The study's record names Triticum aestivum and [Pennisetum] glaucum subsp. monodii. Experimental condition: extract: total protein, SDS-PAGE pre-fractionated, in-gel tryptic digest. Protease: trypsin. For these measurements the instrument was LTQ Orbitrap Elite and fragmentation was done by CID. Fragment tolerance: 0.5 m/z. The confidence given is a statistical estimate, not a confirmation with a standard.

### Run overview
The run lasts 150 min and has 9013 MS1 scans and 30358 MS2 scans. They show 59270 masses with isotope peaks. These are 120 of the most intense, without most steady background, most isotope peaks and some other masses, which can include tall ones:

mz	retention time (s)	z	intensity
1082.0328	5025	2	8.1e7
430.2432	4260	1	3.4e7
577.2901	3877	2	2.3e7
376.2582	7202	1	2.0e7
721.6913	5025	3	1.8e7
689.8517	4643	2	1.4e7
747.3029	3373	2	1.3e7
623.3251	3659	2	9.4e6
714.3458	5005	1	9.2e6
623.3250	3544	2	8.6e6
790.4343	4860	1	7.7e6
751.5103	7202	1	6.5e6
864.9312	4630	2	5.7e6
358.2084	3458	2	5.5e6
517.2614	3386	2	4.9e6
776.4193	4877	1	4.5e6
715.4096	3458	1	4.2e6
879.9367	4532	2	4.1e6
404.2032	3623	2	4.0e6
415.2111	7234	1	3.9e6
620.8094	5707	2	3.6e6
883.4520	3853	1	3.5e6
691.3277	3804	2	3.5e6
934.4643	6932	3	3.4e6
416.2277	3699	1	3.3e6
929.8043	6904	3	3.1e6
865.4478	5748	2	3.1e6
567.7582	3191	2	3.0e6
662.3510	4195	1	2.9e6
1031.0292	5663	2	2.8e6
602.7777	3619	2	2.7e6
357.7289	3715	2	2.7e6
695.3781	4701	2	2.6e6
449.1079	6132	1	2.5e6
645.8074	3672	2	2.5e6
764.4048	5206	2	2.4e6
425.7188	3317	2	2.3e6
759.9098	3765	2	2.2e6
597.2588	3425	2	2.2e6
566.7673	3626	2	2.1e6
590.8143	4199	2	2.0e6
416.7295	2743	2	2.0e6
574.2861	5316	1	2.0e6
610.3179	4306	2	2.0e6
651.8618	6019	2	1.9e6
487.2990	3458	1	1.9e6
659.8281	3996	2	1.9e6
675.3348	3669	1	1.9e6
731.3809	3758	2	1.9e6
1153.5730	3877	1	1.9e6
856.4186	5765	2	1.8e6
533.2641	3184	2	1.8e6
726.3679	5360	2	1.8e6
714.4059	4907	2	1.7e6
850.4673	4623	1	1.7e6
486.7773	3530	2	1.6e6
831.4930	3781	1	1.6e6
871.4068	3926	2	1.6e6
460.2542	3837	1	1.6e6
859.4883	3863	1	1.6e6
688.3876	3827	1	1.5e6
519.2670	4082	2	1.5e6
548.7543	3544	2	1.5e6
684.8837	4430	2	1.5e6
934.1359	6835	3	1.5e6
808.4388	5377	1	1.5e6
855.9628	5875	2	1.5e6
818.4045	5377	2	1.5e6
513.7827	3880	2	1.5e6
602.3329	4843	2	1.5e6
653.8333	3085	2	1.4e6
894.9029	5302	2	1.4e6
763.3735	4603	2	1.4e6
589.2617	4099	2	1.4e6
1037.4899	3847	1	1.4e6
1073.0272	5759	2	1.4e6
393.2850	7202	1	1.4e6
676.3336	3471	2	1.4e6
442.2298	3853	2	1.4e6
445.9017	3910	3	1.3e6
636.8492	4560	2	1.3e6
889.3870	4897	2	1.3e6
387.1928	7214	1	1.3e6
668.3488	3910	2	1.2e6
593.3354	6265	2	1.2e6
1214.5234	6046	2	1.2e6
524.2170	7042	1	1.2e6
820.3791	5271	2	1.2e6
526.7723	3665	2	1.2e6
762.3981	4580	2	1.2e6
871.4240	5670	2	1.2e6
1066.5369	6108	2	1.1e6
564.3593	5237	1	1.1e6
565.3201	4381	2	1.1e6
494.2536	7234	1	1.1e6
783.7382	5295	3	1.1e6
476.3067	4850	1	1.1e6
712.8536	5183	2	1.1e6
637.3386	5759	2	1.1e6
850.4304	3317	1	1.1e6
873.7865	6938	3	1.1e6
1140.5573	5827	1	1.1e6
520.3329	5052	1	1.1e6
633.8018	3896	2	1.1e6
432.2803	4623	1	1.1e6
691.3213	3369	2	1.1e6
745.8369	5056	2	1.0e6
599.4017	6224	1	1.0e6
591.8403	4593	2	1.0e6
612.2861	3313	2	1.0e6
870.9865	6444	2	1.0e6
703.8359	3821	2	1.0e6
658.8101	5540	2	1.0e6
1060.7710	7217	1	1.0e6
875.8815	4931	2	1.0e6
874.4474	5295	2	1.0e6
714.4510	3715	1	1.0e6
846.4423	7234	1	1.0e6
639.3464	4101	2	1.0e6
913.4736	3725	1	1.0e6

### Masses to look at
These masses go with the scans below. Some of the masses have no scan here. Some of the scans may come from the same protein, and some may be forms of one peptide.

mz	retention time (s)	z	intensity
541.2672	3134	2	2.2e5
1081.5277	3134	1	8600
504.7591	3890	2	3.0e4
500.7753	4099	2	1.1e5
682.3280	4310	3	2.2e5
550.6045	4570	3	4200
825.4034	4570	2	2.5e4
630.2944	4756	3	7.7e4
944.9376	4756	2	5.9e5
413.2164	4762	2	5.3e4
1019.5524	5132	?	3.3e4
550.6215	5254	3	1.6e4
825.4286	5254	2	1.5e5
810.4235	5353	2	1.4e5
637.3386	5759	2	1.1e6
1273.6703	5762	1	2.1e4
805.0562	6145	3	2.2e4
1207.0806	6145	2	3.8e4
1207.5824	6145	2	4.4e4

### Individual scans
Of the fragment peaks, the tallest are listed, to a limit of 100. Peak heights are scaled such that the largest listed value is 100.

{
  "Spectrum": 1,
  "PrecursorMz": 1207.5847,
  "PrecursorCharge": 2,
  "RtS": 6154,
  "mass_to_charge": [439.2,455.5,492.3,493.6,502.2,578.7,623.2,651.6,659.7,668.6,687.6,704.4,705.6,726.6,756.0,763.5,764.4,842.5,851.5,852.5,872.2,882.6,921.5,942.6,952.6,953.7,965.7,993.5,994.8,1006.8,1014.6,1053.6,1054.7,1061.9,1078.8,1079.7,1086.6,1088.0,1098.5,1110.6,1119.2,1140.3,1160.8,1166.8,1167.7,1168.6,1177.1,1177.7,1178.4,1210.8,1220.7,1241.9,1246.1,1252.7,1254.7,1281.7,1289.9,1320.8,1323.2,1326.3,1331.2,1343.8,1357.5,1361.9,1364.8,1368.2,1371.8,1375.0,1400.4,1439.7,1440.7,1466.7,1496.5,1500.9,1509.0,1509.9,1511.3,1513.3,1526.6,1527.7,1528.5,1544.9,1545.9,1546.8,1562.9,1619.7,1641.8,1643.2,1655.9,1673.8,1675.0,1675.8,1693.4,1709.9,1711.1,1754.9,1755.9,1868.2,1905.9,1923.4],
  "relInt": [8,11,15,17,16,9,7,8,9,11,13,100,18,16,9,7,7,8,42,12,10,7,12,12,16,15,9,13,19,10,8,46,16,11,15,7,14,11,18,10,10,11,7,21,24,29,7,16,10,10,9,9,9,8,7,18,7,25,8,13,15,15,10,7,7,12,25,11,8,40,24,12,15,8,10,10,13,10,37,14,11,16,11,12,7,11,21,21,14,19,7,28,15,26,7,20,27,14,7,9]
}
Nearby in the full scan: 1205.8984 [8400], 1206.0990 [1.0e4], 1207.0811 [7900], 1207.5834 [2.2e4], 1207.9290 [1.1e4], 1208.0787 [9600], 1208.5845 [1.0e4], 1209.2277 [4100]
Fragment matches:
492.3 y4
704.4 y6
851.5 y7
952.6 y8
1053.6 y9
1166.8 y10
1281.7 y11
1439.7 y13
1526.6 y14
1641.8 y15
1754.9 y16
1562.9 b17
1709.9 b18
1364.8 y12-H2O
705.6 y6 isotope
852.5 y7 isotope
1054.7 y9 isotope
1440.7 y13 isotope
1527.7 y14 isotope
1711.1 b18 isotope
1755.9 y16 isotope
Match: ADGSGGTIIDSGTDLTTFPDAVFR isolated at M+1 (prob. 0.99)
Protein: Peptidase A1 domain-containing protein (CFC21_021348, A0A9R1EA80, Triticum aestivum)

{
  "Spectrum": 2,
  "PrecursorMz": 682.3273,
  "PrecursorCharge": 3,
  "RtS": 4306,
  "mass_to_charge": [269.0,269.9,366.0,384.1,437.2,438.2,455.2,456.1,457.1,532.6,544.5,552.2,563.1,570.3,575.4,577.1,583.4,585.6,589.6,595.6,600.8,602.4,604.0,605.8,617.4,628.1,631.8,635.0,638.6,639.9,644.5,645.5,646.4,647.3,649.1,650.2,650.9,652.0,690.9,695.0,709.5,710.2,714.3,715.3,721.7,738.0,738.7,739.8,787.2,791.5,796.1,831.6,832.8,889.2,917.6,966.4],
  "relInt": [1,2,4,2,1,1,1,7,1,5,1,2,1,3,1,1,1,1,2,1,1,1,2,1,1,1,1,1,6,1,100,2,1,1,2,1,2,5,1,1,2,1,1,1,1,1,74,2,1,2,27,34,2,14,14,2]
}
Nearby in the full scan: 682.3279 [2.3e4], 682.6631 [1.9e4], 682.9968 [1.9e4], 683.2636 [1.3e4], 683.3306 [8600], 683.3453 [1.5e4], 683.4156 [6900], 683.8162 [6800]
Fragment matches:
532.6 y9++
738.7 y13++
796.1 y14++
831.6 y15++
889.2 y16++
917.6 y17++
644.5 y18+++
570.3 b7
366.0 b5-H2O
Match: GGPGDADPSLDAEYAANLRR (prob. 0.90)
Protein: Peroxidase (CFC21_110899, A0A9R1MPG5, Triticum aestivum)

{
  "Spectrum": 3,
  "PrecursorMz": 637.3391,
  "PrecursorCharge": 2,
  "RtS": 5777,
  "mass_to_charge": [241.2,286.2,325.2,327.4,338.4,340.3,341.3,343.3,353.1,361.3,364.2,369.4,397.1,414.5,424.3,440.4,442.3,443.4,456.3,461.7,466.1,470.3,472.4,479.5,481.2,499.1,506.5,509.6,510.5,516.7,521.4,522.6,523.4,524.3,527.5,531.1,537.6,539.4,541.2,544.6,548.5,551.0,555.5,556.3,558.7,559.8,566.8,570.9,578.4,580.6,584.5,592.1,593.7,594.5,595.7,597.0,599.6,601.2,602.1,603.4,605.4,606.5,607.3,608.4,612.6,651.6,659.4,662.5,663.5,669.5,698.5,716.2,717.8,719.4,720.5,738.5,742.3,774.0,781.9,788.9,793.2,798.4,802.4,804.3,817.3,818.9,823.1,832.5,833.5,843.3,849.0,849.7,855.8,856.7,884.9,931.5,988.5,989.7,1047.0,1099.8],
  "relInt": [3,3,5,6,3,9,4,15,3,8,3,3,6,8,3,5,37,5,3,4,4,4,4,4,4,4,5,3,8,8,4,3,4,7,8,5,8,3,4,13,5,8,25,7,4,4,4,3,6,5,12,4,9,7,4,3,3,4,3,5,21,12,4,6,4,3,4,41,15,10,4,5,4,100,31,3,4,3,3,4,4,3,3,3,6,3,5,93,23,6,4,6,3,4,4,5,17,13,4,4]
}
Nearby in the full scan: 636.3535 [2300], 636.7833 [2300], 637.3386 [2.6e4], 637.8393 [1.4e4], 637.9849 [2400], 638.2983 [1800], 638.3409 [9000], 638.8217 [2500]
Fragment matches:
361.3 y2
605.4 y4
662.5 y5
719.4 y6
832.5 y7
931.5 y8
988.5 y9
544.6 y10++
286.2 b3
343.3 b4
442.3 b5
555.5 b6
669.5 b8
325.2 b4-H2O
424.3 b5-H2O
584.5 a7
443.4 b5 isotope
556.3 b6 isotope
663.5 y5 isotope
720.5 y6 isotope
833.5 y7 isotope
989.7 y9 isotope
Match: DAVGVIGGPFWR (prob. 0.99)
Protein: Peroxidase (CFC21_110899, A0A9R1MPG5, Triticum aestivum)

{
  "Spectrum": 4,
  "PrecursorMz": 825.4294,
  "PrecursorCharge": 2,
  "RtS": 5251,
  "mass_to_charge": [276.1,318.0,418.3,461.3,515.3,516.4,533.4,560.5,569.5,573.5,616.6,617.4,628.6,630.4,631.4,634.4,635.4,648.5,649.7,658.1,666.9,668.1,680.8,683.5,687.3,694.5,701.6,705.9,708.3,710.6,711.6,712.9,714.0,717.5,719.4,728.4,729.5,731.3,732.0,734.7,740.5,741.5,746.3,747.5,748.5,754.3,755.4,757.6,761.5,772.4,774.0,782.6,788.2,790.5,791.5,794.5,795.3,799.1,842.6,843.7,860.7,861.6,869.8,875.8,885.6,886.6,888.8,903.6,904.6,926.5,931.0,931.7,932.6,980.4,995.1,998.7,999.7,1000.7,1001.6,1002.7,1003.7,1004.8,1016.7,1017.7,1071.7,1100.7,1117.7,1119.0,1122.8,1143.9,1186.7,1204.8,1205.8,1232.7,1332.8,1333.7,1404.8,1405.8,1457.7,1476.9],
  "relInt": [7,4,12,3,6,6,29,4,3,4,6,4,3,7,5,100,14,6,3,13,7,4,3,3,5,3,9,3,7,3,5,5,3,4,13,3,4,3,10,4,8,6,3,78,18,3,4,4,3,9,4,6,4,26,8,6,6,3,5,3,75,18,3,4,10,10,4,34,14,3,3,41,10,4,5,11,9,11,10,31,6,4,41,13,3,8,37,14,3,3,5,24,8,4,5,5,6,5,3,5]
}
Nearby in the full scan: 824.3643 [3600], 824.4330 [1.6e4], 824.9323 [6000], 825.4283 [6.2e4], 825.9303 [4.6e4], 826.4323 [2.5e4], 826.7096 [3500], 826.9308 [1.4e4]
Fragment matches:
418.3 y4
634.4 y6
747.5 y7
860.7 y8
931.7 y9
1002.7 y10
1117.7 y11
1204.8 y12
1332.8 y13
740.5 y14++
648.5 b6
719.4 b7
790.5 b8
903.6 b9
1016.7 b10
1232.7 b12
1333.7 b13
1404.8 b14
729.5 y7-H2O
842.6 y8-H2O
1186.7 y12-H2O
658.1 y13-H2O++
630.4 b6-H2O
701.6 b7-H2O
772.4 b8-H2O
885.6 b9-H2O
886.6 b9-NH3
998.7 b10-H2O
533.4 y5 or b5
635.4 y6 isotope
748.5 y7 isotope
791.5 b8 isotope
861.6 y8 isotope
904.6 b9 isotope
932.6 y9 isotope
999.7 b10-H2O isotope
1003.7 y10 isotope
1017.7 b10 isotope
1205.8 y12 isotope
1405.8 b14 isotope
Match: GLFQSDAALITDTAAR (prob. 0.99)
Protein: a variant or close relative of Peroxidase (CFC21_110899, A0A9R1MPG5, Triticum aestivum)

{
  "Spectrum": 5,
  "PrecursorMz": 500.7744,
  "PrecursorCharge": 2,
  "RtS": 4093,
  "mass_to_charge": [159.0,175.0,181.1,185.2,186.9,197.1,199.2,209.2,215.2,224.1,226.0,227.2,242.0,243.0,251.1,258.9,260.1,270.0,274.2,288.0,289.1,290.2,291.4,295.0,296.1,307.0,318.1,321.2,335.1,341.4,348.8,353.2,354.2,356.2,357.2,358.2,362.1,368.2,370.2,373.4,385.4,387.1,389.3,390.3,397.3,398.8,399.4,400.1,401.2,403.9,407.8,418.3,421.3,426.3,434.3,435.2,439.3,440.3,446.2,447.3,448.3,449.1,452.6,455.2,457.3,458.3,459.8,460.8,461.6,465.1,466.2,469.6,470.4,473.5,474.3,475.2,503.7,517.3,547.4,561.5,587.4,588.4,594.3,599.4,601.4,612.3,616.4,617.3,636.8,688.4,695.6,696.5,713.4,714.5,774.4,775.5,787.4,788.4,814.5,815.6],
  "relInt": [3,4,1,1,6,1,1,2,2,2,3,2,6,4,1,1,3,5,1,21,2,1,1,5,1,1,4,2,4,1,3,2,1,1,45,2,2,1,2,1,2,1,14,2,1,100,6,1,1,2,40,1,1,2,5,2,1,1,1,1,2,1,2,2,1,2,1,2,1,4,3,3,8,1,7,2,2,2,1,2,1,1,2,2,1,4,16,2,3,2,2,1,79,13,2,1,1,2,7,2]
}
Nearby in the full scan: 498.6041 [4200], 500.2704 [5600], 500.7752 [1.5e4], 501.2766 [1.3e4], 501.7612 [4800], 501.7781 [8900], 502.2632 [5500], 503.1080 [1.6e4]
Fragment matches:
175.0 y1
389.3 y3
616.4 y5
713.4 y6
357.2 y6++
814.5 y7
407.8 y7++
186.9 b2
288.0 b3
612.3 b6
599.4 y5-NH3
398.8 y7-H2O++
159.0 a2
260.1 a3
390.3 y3 isotope
617.3 y5 isotope
714.5 y6 isotope
815.6 y7 isotope
Match: DATPNLTLR (prob. 0.99)
Protein: Peroxidase (CFC21_110899, A0A9R1MPG5, Triticum aestivum)

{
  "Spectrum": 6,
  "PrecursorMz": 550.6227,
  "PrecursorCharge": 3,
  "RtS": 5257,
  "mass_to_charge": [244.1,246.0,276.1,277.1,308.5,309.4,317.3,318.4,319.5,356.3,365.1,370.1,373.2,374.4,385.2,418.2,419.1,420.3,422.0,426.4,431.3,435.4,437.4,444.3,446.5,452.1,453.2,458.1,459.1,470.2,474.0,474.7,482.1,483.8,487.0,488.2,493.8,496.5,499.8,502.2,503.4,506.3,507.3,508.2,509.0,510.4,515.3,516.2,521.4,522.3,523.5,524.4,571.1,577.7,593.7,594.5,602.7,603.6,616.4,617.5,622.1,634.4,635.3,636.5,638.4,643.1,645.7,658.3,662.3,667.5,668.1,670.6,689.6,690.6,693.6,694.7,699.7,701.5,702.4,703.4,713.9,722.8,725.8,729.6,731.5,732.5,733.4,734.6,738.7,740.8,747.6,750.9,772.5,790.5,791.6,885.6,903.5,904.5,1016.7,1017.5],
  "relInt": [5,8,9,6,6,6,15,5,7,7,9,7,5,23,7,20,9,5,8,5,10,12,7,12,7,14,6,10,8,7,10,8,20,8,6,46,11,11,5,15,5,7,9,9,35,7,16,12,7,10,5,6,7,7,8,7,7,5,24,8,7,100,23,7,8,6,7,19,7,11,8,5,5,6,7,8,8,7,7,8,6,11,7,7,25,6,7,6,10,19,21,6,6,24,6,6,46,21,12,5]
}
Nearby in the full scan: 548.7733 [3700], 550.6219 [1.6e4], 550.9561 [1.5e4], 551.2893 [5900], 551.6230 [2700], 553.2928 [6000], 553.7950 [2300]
The same neutral mass as scan 4, in a different charge state and at about the same time. Recurring here: that scan's b8, b9, b10, y4, y6, y7 and y14++.
Fragment matches:
317.3 y3
418.2 y4
634.4 y6
747.6 y7
374.4 y7++
502.2 y10++
740.8 y14++
446.5 b4
790.5 b8
903.5 b9
1016.7 b10
509.0 b10++
738.7 b15++
616.4 y6-H2O
515.3 b5-H2O or y5-H2O
617.5 y6-H2O isotope
635.3 y6 isotope
791.6 b8 isotope
904.5 b9 isotope
1017.5 b10 isotope
Match: GLFQSDAALITDTAAR (prob. 0.99)
Protein: a variant or close relative of Peroxidase (CFC21_110899, A0A9R1MPG5, Triticum aestivum)

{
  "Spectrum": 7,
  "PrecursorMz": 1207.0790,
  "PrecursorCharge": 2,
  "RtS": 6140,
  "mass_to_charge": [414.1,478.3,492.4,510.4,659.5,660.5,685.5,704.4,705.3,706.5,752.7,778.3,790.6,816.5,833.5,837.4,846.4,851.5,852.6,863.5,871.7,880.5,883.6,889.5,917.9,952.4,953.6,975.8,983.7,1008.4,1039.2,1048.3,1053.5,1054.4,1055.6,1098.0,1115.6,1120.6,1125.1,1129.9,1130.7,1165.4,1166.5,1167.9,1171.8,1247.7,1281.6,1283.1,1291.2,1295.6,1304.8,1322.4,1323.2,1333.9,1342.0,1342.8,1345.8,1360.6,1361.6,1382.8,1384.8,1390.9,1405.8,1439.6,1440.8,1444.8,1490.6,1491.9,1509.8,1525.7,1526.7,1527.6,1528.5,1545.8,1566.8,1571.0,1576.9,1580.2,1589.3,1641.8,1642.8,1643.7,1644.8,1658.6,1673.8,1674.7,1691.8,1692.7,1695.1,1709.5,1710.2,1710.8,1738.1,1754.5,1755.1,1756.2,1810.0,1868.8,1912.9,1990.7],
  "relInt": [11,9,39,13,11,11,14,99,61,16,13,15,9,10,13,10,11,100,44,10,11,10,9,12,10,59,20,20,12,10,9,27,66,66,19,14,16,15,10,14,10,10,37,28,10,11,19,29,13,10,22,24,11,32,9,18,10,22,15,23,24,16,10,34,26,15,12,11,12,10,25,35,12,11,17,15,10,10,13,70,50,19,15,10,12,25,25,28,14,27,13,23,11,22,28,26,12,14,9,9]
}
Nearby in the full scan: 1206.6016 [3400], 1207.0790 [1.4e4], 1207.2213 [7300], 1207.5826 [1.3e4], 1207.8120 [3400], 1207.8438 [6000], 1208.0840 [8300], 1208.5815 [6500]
Fragment matches:
492.4 y4
704.4 y6
851.5 y7
952.4 y8
1053.5 y9
1166.5 y10
1281.6 y11
1382.8 y12
1439.6 y13
1526.7 y14
1641.8 y15
1171.8 y23++
659.5 b8
1247.7 b14
1360.6 b15
1691.8 b18-H2O
852.6 y7 isotope
1361.6 b15 isotope
1642.8 y15 isotope
Match: ADGSGGTIIDSGTDLTTFPDAVFR (prob. 0.99)
Protein: Peptidase A1 domain-containing protein (CFC21_021348, A0A9R1EA80, Triticum aestivum)

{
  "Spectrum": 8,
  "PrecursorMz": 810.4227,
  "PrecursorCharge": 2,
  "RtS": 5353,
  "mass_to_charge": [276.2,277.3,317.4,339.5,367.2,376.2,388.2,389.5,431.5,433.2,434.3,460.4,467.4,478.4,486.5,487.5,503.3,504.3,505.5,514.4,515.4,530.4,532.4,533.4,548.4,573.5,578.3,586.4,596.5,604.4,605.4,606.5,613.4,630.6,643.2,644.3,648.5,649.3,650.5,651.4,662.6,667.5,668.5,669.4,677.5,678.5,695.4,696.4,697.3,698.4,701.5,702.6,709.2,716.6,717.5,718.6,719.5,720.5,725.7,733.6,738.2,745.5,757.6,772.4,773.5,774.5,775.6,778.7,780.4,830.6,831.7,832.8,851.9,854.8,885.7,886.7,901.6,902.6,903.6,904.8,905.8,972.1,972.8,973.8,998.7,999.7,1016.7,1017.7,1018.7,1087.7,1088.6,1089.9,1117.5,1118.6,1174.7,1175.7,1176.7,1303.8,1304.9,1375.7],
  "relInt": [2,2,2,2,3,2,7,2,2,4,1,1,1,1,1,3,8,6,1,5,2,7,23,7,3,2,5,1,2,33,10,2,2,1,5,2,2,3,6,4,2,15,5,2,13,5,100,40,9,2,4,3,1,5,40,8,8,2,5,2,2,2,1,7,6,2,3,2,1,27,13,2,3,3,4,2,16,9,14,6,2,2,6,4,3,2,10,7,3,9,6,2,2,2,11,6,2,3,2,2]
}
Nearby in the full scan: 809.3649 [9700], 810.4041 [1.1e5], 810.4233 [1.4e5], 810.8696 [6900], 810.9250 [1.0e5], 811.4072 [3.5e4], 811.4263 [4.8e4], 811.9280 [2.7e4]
Fragment matches:
388.2 y4
503.3 y5
604.4 y6
717.5 y7
830.6 y8
901.6 y9
972.8 y10
1087.7 y11
1174.7 y12
533.4 b5
648.5 b6
719.5 b7
903.6 b9
1016.7 b10
1303.8 b13
701.5 b7-H2O
772.4 b8-H2O
885.7 b9-H2O
998.7 b10-H2O
605.4 y6 isotope
718.6 y7 isotope
720.5 b7 isotope
831.7 y8 isotope
886.7 b9-H2O isotope
902.6 y9 isotope
904.8 b9 isotope
973.8 y10 isotope
1017.7 b10 isotope
1088.6 y11 isotope
1175.7 y12 isotope
1304.9 b13 isotope
Match: GLFQSDAALITDAAAR (prob. 0.99)
Protein: Peroxidase (CFC21_110899, A0A9R1MPG5, Triticum aestivum)

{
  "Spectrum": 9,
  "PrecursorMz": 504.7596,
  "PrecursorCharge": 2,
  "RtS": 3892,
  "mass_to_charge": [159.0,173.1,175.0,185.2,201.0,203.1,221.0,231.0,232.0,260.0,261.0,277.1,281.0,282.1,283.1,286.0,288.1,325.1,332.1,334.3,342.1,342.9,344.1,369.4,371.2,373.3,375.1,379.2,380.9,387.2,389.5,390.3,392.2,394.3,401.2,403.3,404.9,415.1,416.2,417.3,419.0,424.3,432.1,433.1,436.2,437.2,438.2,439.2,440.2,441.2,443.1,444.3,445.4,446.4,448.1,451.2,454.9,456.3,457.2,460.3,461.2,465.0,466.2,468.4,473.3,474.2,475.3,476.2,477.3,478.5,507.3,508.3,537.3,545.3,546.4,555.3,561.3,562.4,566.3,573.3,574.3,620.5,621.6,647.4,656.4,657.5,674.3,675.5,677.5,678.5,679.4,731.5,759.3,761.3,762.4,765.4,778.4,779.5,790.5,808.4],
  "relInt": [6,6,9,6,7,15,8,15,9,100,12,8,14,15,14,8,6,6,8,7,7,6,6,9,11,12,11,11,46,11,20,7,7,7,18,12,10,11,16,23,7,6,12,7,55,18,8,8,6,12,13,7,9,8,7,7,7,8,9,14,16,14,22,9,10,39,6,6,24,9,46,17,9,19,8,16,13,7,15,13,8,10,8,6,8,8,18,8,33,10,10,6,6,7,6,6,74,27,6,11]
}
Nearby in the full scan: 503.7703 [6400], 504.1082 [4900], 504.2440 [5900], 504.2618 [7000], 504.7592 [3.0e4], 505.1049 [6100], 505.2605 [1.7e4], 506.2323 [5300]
Fragment matches:
175.0 y1
379.2 y3
436.2 y4
507.3 y5
620.5 y6
677.5 y7
778.4 y8
332.1 b3
573.3 b6
380.9 y8-H2O++
371.2 b4-H2O
555.3 b6-H2O
759.3 b8-H2O
203.1 a2
437.2 y4 isotope
508.3 y5 isotope
678.5 y7 isotope
779.5 y8 isotope
Match: TETGIAGFGR (prob. 0.99)
Protein: Peptidase A1 domain-containing protein (CFC21_021348, A0A9R1EA80, Triticum aestivum)

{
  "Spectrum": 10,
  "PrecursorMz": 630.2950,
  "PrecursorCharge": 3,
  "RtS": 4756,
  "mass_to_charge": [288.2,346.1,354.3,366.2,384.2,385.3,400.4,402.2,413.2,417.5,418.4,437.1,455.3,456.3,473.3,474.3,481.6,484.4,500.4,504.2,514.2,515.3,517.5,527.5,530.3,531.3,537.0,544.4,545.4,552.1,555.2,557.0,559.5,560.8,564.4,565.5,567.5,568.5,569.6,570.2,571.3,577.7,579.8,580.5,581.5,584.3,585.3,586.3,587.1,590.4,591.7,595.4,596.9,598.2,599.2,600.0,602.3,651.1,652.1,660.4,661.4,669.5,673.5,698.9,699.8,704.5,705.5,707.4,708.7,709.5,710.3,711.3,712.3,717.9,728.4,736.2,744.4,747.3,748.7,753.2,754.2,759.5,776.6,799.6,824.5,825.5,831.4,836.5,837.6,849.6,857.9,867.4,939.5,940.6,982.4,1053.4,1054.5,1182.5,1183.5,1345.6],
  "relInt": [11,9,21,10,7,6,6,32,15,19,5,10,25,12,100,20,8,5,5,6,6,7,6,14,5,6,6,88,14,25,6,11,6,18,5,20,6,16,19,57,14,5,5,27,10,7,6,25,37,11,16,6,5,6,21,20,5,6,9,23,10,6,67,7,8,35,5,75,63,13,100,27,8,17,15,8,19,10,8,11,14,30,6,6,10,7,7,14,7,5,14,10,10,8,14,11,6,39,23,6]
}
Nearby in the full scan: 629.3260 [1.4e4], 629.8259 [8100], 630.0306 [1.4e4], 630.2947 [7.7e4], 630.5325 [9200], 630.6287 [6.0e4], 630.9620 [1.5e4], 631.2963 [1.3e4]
Compared with scan 2, this peptide measures about 156.10 Da lighter. Recurring here: that scan's b7. Moved by the same mass, divided by the ion's charge: that scan's y13++ to 660.4 (y12++ here), y14++ to 717.9 (y13++ here).
Fragment matches:
288.2 y2
402.2 y3
473.3 y4
544.4 y5
707.4 y6
354.3 y6++
836.5 y7
568.5 y10++
660.4 y12++
717.9 y13++
384.2 b5
570.2 b7
867.4 b10
982.4 b11
1053.4 b12
527.5 b12++
1182.5 b13
591.7 b13++
1345.6 b14
673.5 b14++
708.7 b15++
857.9 b18++
366.2 b5-H2O
699.8 b15-H2O++
455.3 y4-H2O or b6
744.4 b16++ or y14-H2O++
474.3 y4 isotope
545.4 y5 isotope
571.3 b7 isotope
837.6 y7 isotope
1054.5 b12 isotope
1183.5 b13 isotope
Match: GGPGDADPSLDAEYAANLR (prob. 0.99)
Protein: Peroxidase (CFC21_110899, A0A9R1MPG5, Triticum aestivum)

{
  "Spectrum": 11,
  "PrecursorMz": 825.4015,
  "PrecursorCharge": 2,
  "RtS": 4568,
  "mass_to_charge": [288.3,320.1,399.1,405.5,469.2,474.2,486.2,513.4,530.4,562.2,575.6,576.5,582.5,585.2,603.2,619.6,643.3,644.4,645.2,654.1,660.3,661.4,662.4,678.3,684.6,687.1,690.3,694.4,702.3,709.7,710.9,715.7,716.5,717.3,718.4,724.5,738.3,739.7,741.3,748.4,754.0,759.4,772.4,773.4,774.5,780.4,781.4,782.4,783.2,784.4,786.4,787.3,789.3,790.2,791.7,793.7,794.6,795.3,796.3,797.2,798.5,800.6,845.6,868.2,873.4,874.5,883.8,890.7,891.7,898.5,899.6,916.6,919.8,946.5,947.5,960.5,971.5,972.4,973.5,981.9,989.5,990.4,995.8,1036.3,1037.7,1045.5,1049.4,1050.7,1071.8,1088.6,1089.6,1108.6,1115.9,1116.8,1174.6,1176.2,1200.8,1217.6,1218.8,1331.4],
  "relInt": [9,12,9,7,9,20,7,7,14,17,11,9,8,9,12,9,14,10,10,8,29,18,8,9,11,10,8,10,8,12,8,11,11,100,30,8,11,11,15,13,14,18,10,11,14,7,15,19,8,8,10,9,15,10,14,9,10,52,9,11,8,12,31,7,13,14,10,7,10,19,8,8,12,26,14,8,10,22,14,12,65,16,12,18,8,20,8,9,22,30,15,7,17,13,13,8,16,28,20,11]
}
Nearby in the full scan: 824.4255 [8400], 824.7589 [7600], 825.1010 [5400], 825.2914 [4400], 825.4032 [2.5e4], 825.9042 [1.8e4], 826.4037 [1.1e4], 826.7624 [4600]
Fragment matches:
288.3 y2
474.2 y4
603.2 y5
660.3 y6
717.3 y7
989.5 y9
1088.6 y10
1217.6 y11
320.1 b3
562.2 b5
971.5 y9-H2O
486.2 y9-H2O++
643.3 b6-H2O or y6-NH3
718.4 y7 isotope
1089.6 y10 isotope
1218.8 y11 isotope
Match: MGMIEVK[+43.0058]TGGEGEIR (prob. 0.90)
Protein: Peroxidase (CFC21_110899, A0A9R1MPG5, Triticum aestivum)

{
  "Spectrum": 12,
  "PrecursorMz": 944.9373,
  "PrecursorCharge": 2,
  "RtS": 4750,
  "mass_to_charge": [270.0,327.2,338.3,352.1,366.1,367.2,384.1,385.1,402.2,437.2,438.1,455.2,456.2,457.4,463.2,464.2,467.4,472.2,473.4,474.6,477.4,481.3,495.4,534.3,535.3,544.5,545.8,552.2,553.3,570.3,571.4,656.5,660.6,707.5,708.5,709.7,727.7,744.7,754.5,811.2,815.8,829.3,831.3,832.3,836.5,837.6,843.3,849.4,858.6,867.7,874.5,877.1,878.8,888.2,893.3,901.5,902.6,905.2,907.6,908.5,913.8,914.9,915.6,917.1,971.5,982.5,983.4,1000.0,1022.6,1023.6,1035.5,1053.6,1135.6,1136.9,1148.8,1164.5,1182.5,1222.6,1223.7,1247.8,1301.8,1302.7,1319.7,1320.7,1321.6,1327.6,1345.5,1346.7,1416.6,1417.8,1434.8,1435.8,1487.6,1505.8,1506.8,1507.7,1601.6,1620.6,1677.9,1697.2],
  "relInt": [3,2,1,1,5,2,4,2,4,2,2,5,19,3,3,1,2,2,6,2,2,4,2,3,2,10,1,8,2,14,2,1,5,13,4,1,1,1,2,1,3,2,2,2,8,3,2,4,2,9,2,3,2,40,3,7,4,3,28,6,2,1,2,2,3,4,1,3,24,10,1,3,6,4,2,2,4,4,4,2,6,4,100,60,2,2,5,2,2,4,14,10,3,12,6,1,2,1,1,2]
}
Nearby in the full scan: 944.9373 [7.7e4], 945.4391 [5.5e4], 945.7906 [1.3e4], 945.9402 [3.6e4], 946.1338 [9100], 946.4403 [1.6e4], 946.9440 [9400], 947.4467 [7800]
The same neutral mass as scan 10, in a different charge state and at about the same time. Recurring here: scan 10's b13, b14, y3, y4, y5, y6, y7 and y12++.
Fragment matches:
402.2 y3
473.4 y4
544.5 y5
707.5 y6
836.5 y7
907.6 y8
1022.6 y9
1135.6 y10
1319.7 y12
660.6 y12++
1434.8 y13
1505.8 y14
888.2 y17++
384.1 b5
455.2 b6
570.3 b7
754.5 b9
982.5 b11
1053.6 b12
1182.5 b13
1345.5 b14
1487.6 b16
1301.8 y12-H2O
1417.8 y13-NH3
437.2 b6-H2O
552.2 b7-H2O
849.4 b10-H2O
1164.5 b13-H2O
385.1 b5 isotope
474.6 y4 isotope
553.3 b7-H2O isotope
571.4 b7 isotope
708.5 y6 isotope
837.6 y7 isotope
908.5 y8 isotope
983.4 b11 isotope
1023.6 y9 isotope
1320.7 y12 isotope
1346.7 b14 isotope
1435.8 y13 isotope
1506.8 y14 isotope
Match: GGPGDADPSLDAEYAANLR (prob. 0.99)
Protein: Peroxidase (CFC21_110899, A0A9R1MPG5, Triticum aestivum)

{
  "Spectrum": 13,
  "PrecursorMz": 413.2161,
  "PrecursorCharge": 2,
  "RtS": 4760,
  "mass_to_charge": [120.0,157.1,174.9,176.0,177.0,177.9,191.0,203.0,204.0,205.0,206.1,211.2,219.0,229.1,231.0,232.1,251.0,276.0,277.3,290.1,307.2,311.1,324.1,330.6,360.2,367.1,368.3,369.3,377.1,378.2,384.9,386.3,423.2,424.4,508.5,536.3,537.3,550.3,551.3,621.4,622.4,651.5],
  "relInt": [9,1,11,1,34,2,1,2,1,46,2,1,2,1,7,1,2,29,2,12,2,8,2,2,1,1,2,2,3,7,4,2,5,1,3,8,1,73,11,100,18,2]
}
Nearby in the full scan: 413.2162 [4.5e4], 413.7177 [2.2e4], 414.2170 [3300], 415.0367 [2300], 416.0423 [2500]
Fragment matches:
174.9 y1
290.1 y2
550.3 y4
621.4 y5
311.1 y5++
205.0 b2
276.0 b3
423.2 b4
536.3 b5
177.0 a2
120.0 imm(F)
424.4 b4 isotope
537.3 b5 isotope
551.3 y4 isotope
622.4 y5 isotope
Match: GFAFLDR (prob. 0.99)
Protein: Peroxidase (CFC21_110899, A0A9R1MPG5, Triticum aestivum)

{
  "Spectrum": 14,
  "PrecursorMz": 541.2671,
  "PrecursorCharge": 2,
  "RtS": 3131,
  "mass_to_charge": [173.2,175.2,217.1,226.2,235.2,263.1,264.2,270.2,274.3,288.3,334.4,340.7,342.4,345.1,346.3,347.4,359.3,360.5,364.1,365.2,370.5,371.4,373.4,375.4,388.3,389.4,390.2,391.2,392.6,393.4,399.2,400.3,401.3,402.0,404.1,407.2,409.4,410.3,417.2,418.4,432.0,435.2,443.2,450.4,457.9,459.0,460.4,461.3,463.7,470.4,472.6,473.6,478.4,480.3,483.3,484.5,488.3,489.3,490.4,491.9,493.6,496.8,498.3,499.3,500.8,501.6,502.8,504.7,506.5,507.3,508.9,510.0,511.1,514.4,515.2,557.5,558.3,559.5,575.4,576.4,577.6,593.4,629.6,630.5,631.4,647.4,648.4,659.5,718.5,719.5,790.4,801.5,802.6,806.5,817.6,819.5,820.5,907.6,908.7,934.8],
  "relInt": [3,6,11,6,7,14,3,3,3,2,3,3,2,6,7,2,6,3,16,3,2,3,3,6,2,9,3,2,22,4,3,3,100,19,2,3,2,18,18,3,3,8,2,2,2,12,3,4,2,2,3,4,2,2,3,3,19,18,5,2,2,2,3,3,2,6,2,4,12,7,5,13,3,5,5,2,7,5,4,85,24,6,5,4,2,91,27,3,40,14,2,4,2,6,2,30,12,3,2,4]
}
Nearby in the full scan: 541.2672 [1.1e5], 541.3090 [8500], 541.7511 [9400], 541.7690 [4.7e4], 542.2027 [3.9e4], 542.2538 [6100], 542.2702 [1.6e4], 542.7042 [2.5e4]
Fragment matches:
175.2 y1
274.3 y2
375.4 y3
489.3 y4
576.4 y5
647.4 y6
718.5 y7
819.5 y8
410.3 y8++
263.1 b2
364.1 b3
435.2 b4
593.4 b6
907.6 b9
558.3 y5-H2O
801.5 y8-H2O
401.3 y8-H2O++
459.0 y9-H2O++
346.3 b3-H2O
417.2 b4-H2O
488.3 b5-H2O
575.4 b6-H2O
790.4 b8-H2O
235.2 a2
407.2 a4
365.2 b3 isotope
418.4 b4-H2O isotope
490.4 y4 isotope
577.6 y5 isotope
648.4 y6 isotope
719.5 y7 isotope
802.6 y8-H2O isotope
820.5 y8 isotope
Match: FDTAASNTVR (prob. 0.99)
Protein: Peptidase A1 domain-containing protein (CFC21_021348, A0A9R1EA80, Triticum aestivum)

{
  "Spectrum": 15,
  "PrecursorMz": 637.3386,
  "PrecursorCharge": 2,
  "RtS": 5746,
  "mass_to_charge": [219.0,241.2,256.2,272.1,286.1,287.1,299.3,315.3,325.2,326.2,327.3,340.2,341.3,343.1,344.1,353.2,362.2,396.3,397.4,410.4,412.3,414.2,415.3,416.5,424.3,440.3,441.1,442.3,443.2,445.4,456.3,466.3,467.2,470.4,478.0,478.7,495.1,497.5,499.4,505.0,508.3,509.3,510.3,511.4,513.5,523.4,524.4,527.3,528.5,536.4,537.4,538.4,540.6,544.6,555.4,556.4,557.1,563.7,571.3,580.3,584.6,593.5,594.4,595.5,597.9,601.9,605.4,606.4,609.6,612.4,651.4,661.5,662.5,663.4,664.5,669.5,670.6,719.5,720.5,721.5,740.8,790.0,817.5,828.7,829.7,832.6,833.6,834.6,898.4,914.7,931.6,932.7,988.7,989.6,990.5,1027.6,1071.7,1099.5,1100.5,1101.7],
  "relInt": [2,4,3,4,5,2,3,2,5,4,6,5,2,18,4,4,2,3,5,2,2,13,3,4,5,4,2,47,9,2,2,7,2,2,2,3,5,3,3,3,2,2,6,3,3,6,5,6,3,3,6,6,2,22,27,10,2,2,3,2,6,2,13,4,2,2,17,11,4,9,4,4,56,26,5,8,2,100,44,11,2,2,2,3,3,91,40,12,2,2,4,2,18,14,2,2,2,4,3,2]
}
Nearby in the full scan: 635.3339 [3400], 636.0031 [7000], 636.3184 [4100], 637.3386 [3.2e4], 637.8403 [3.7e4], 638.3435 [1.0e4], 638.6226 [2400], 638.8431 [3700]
The same precursor as scan 3. The peaks in common include scan 3's b8, y4, y5, y6, y7, y8, y9 and y10++.
Fragment matches:
508.3 y3
605.4 y4
662.5 y5
719.5 y6
832.6 y7
931.6 y8
988.7 y9
544.6 y10++
343.1 b4
442.3 b5
555.4 b6
612.4 b7
669.5 b8
325.2 b4-H2O
424.3 b5-H2O
537.4 b6-H2O
594.4 b7-H2O
651.4 b8-H2O
315.3 a4
414.2 a5
443.2 b5 isotope
556.4 b6 isotope
595.5 b7-H2O isotope
663.4 y5 isotope
670.6 b8 isotope
720.5 y6 isotope
833.6 y7 isotope
932.7 y8 isotope
989.6 y9 isotope
Match: DAVGVIGGPFWR (prob. 0.99)
Protein: Peroxidase (CFC21_110899, A0A9R1MPG5, Triticum aestivum)

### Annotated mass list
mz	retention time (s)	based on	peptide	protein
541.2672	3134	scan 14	FDTAASNTVR	Peptidase A1 domain-containing protein (A0A9R1EA80)
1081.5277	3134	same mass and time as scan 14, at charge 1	FDTAASNTVR	Peptidase A1 domain-containing protein (A0A9R1EA80)
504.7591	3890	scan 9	TETGIAGFGR	Peptidase A1 domain-containing protein (A0A9R1EA80)
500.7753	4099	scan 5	DATPNLTLR	Peroxidase (A0A9R1MPG5)
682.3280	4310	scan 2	GGPGDADPSLDAEYAANLRR	Peroxidase (A0A9R1MPG5)
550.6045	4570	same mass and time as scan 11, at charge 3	MGMIEVK[+43.0058]TGGEGEIR	Peroxidase (A0A9R1MPG5)
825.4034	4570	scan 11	MGMIEVK[+43.0058]TGGEGEIR	Peroxidase (A0A9R1MPG5)
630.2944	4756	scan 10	GGPGDADPSLDAEYAANLR	Peroxidase (A0A9R1MPG5)
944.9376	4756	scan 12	GGPGDADPSLDAEYAANLR	Peroxidase (A0A9R1MPG5)
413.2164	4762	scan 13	GFAFLDR	Peroxidase (A0A9R1MPG5)
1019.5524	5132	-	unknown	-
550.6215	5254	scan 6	GLFQSDAALITDTAAR	a variant or close relative of Peroxidase (A0A9R1MPG5)
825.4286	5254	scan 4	GLFQSDAALITDTAAR	a variant or close relative of Peroxidase (A0A9R1MPG5)
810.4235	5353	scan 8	GLFQSDAALITDAAAR	Peroxidase (A0A9R1MPG5)
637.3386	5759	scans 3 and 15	DAVGVIGGPFWR	Peroxidase (A0A9R1MPG5)
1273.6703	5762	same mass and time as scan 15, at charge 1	DAVGVIGGPFWR	Peroxidase (A0A9R1MPG5)
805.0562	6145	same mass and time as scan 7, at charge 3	ADGSGGTIIDSGTDLTTFPDAVFR	Peptidase A1 domain-containing protein (A0A9R1EA80)
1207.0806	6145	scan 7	ADGSGGTIIDSGTDLTTFPDAVFR	Peptidase A1 domain-containing protein (A0A9R1EA80)
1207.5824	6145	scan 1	ADGSGGTIIDSGTDLTTFPDAVFR isolated at M+1	Peptidase A1 domain-containing protein (A0A9R1EA80)

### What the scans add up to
- Scans 1, 7, 9 and 14: 3 peptides of Peptidase A1 domain-containing protein (CFC21_021348, A0A9R1EA80, Triticum aestivum). These scans cover residues 155-164, 237-246 and 335-358 of its 466 residues.
- Scans 2, 3, 4, 5, 6, 8, 10, 11, 12, 13 and 15: 8 peptides of Peroxidase (CFC21_110899, A0A9R1MPG5, Triticum aestivum) or of its close relatives.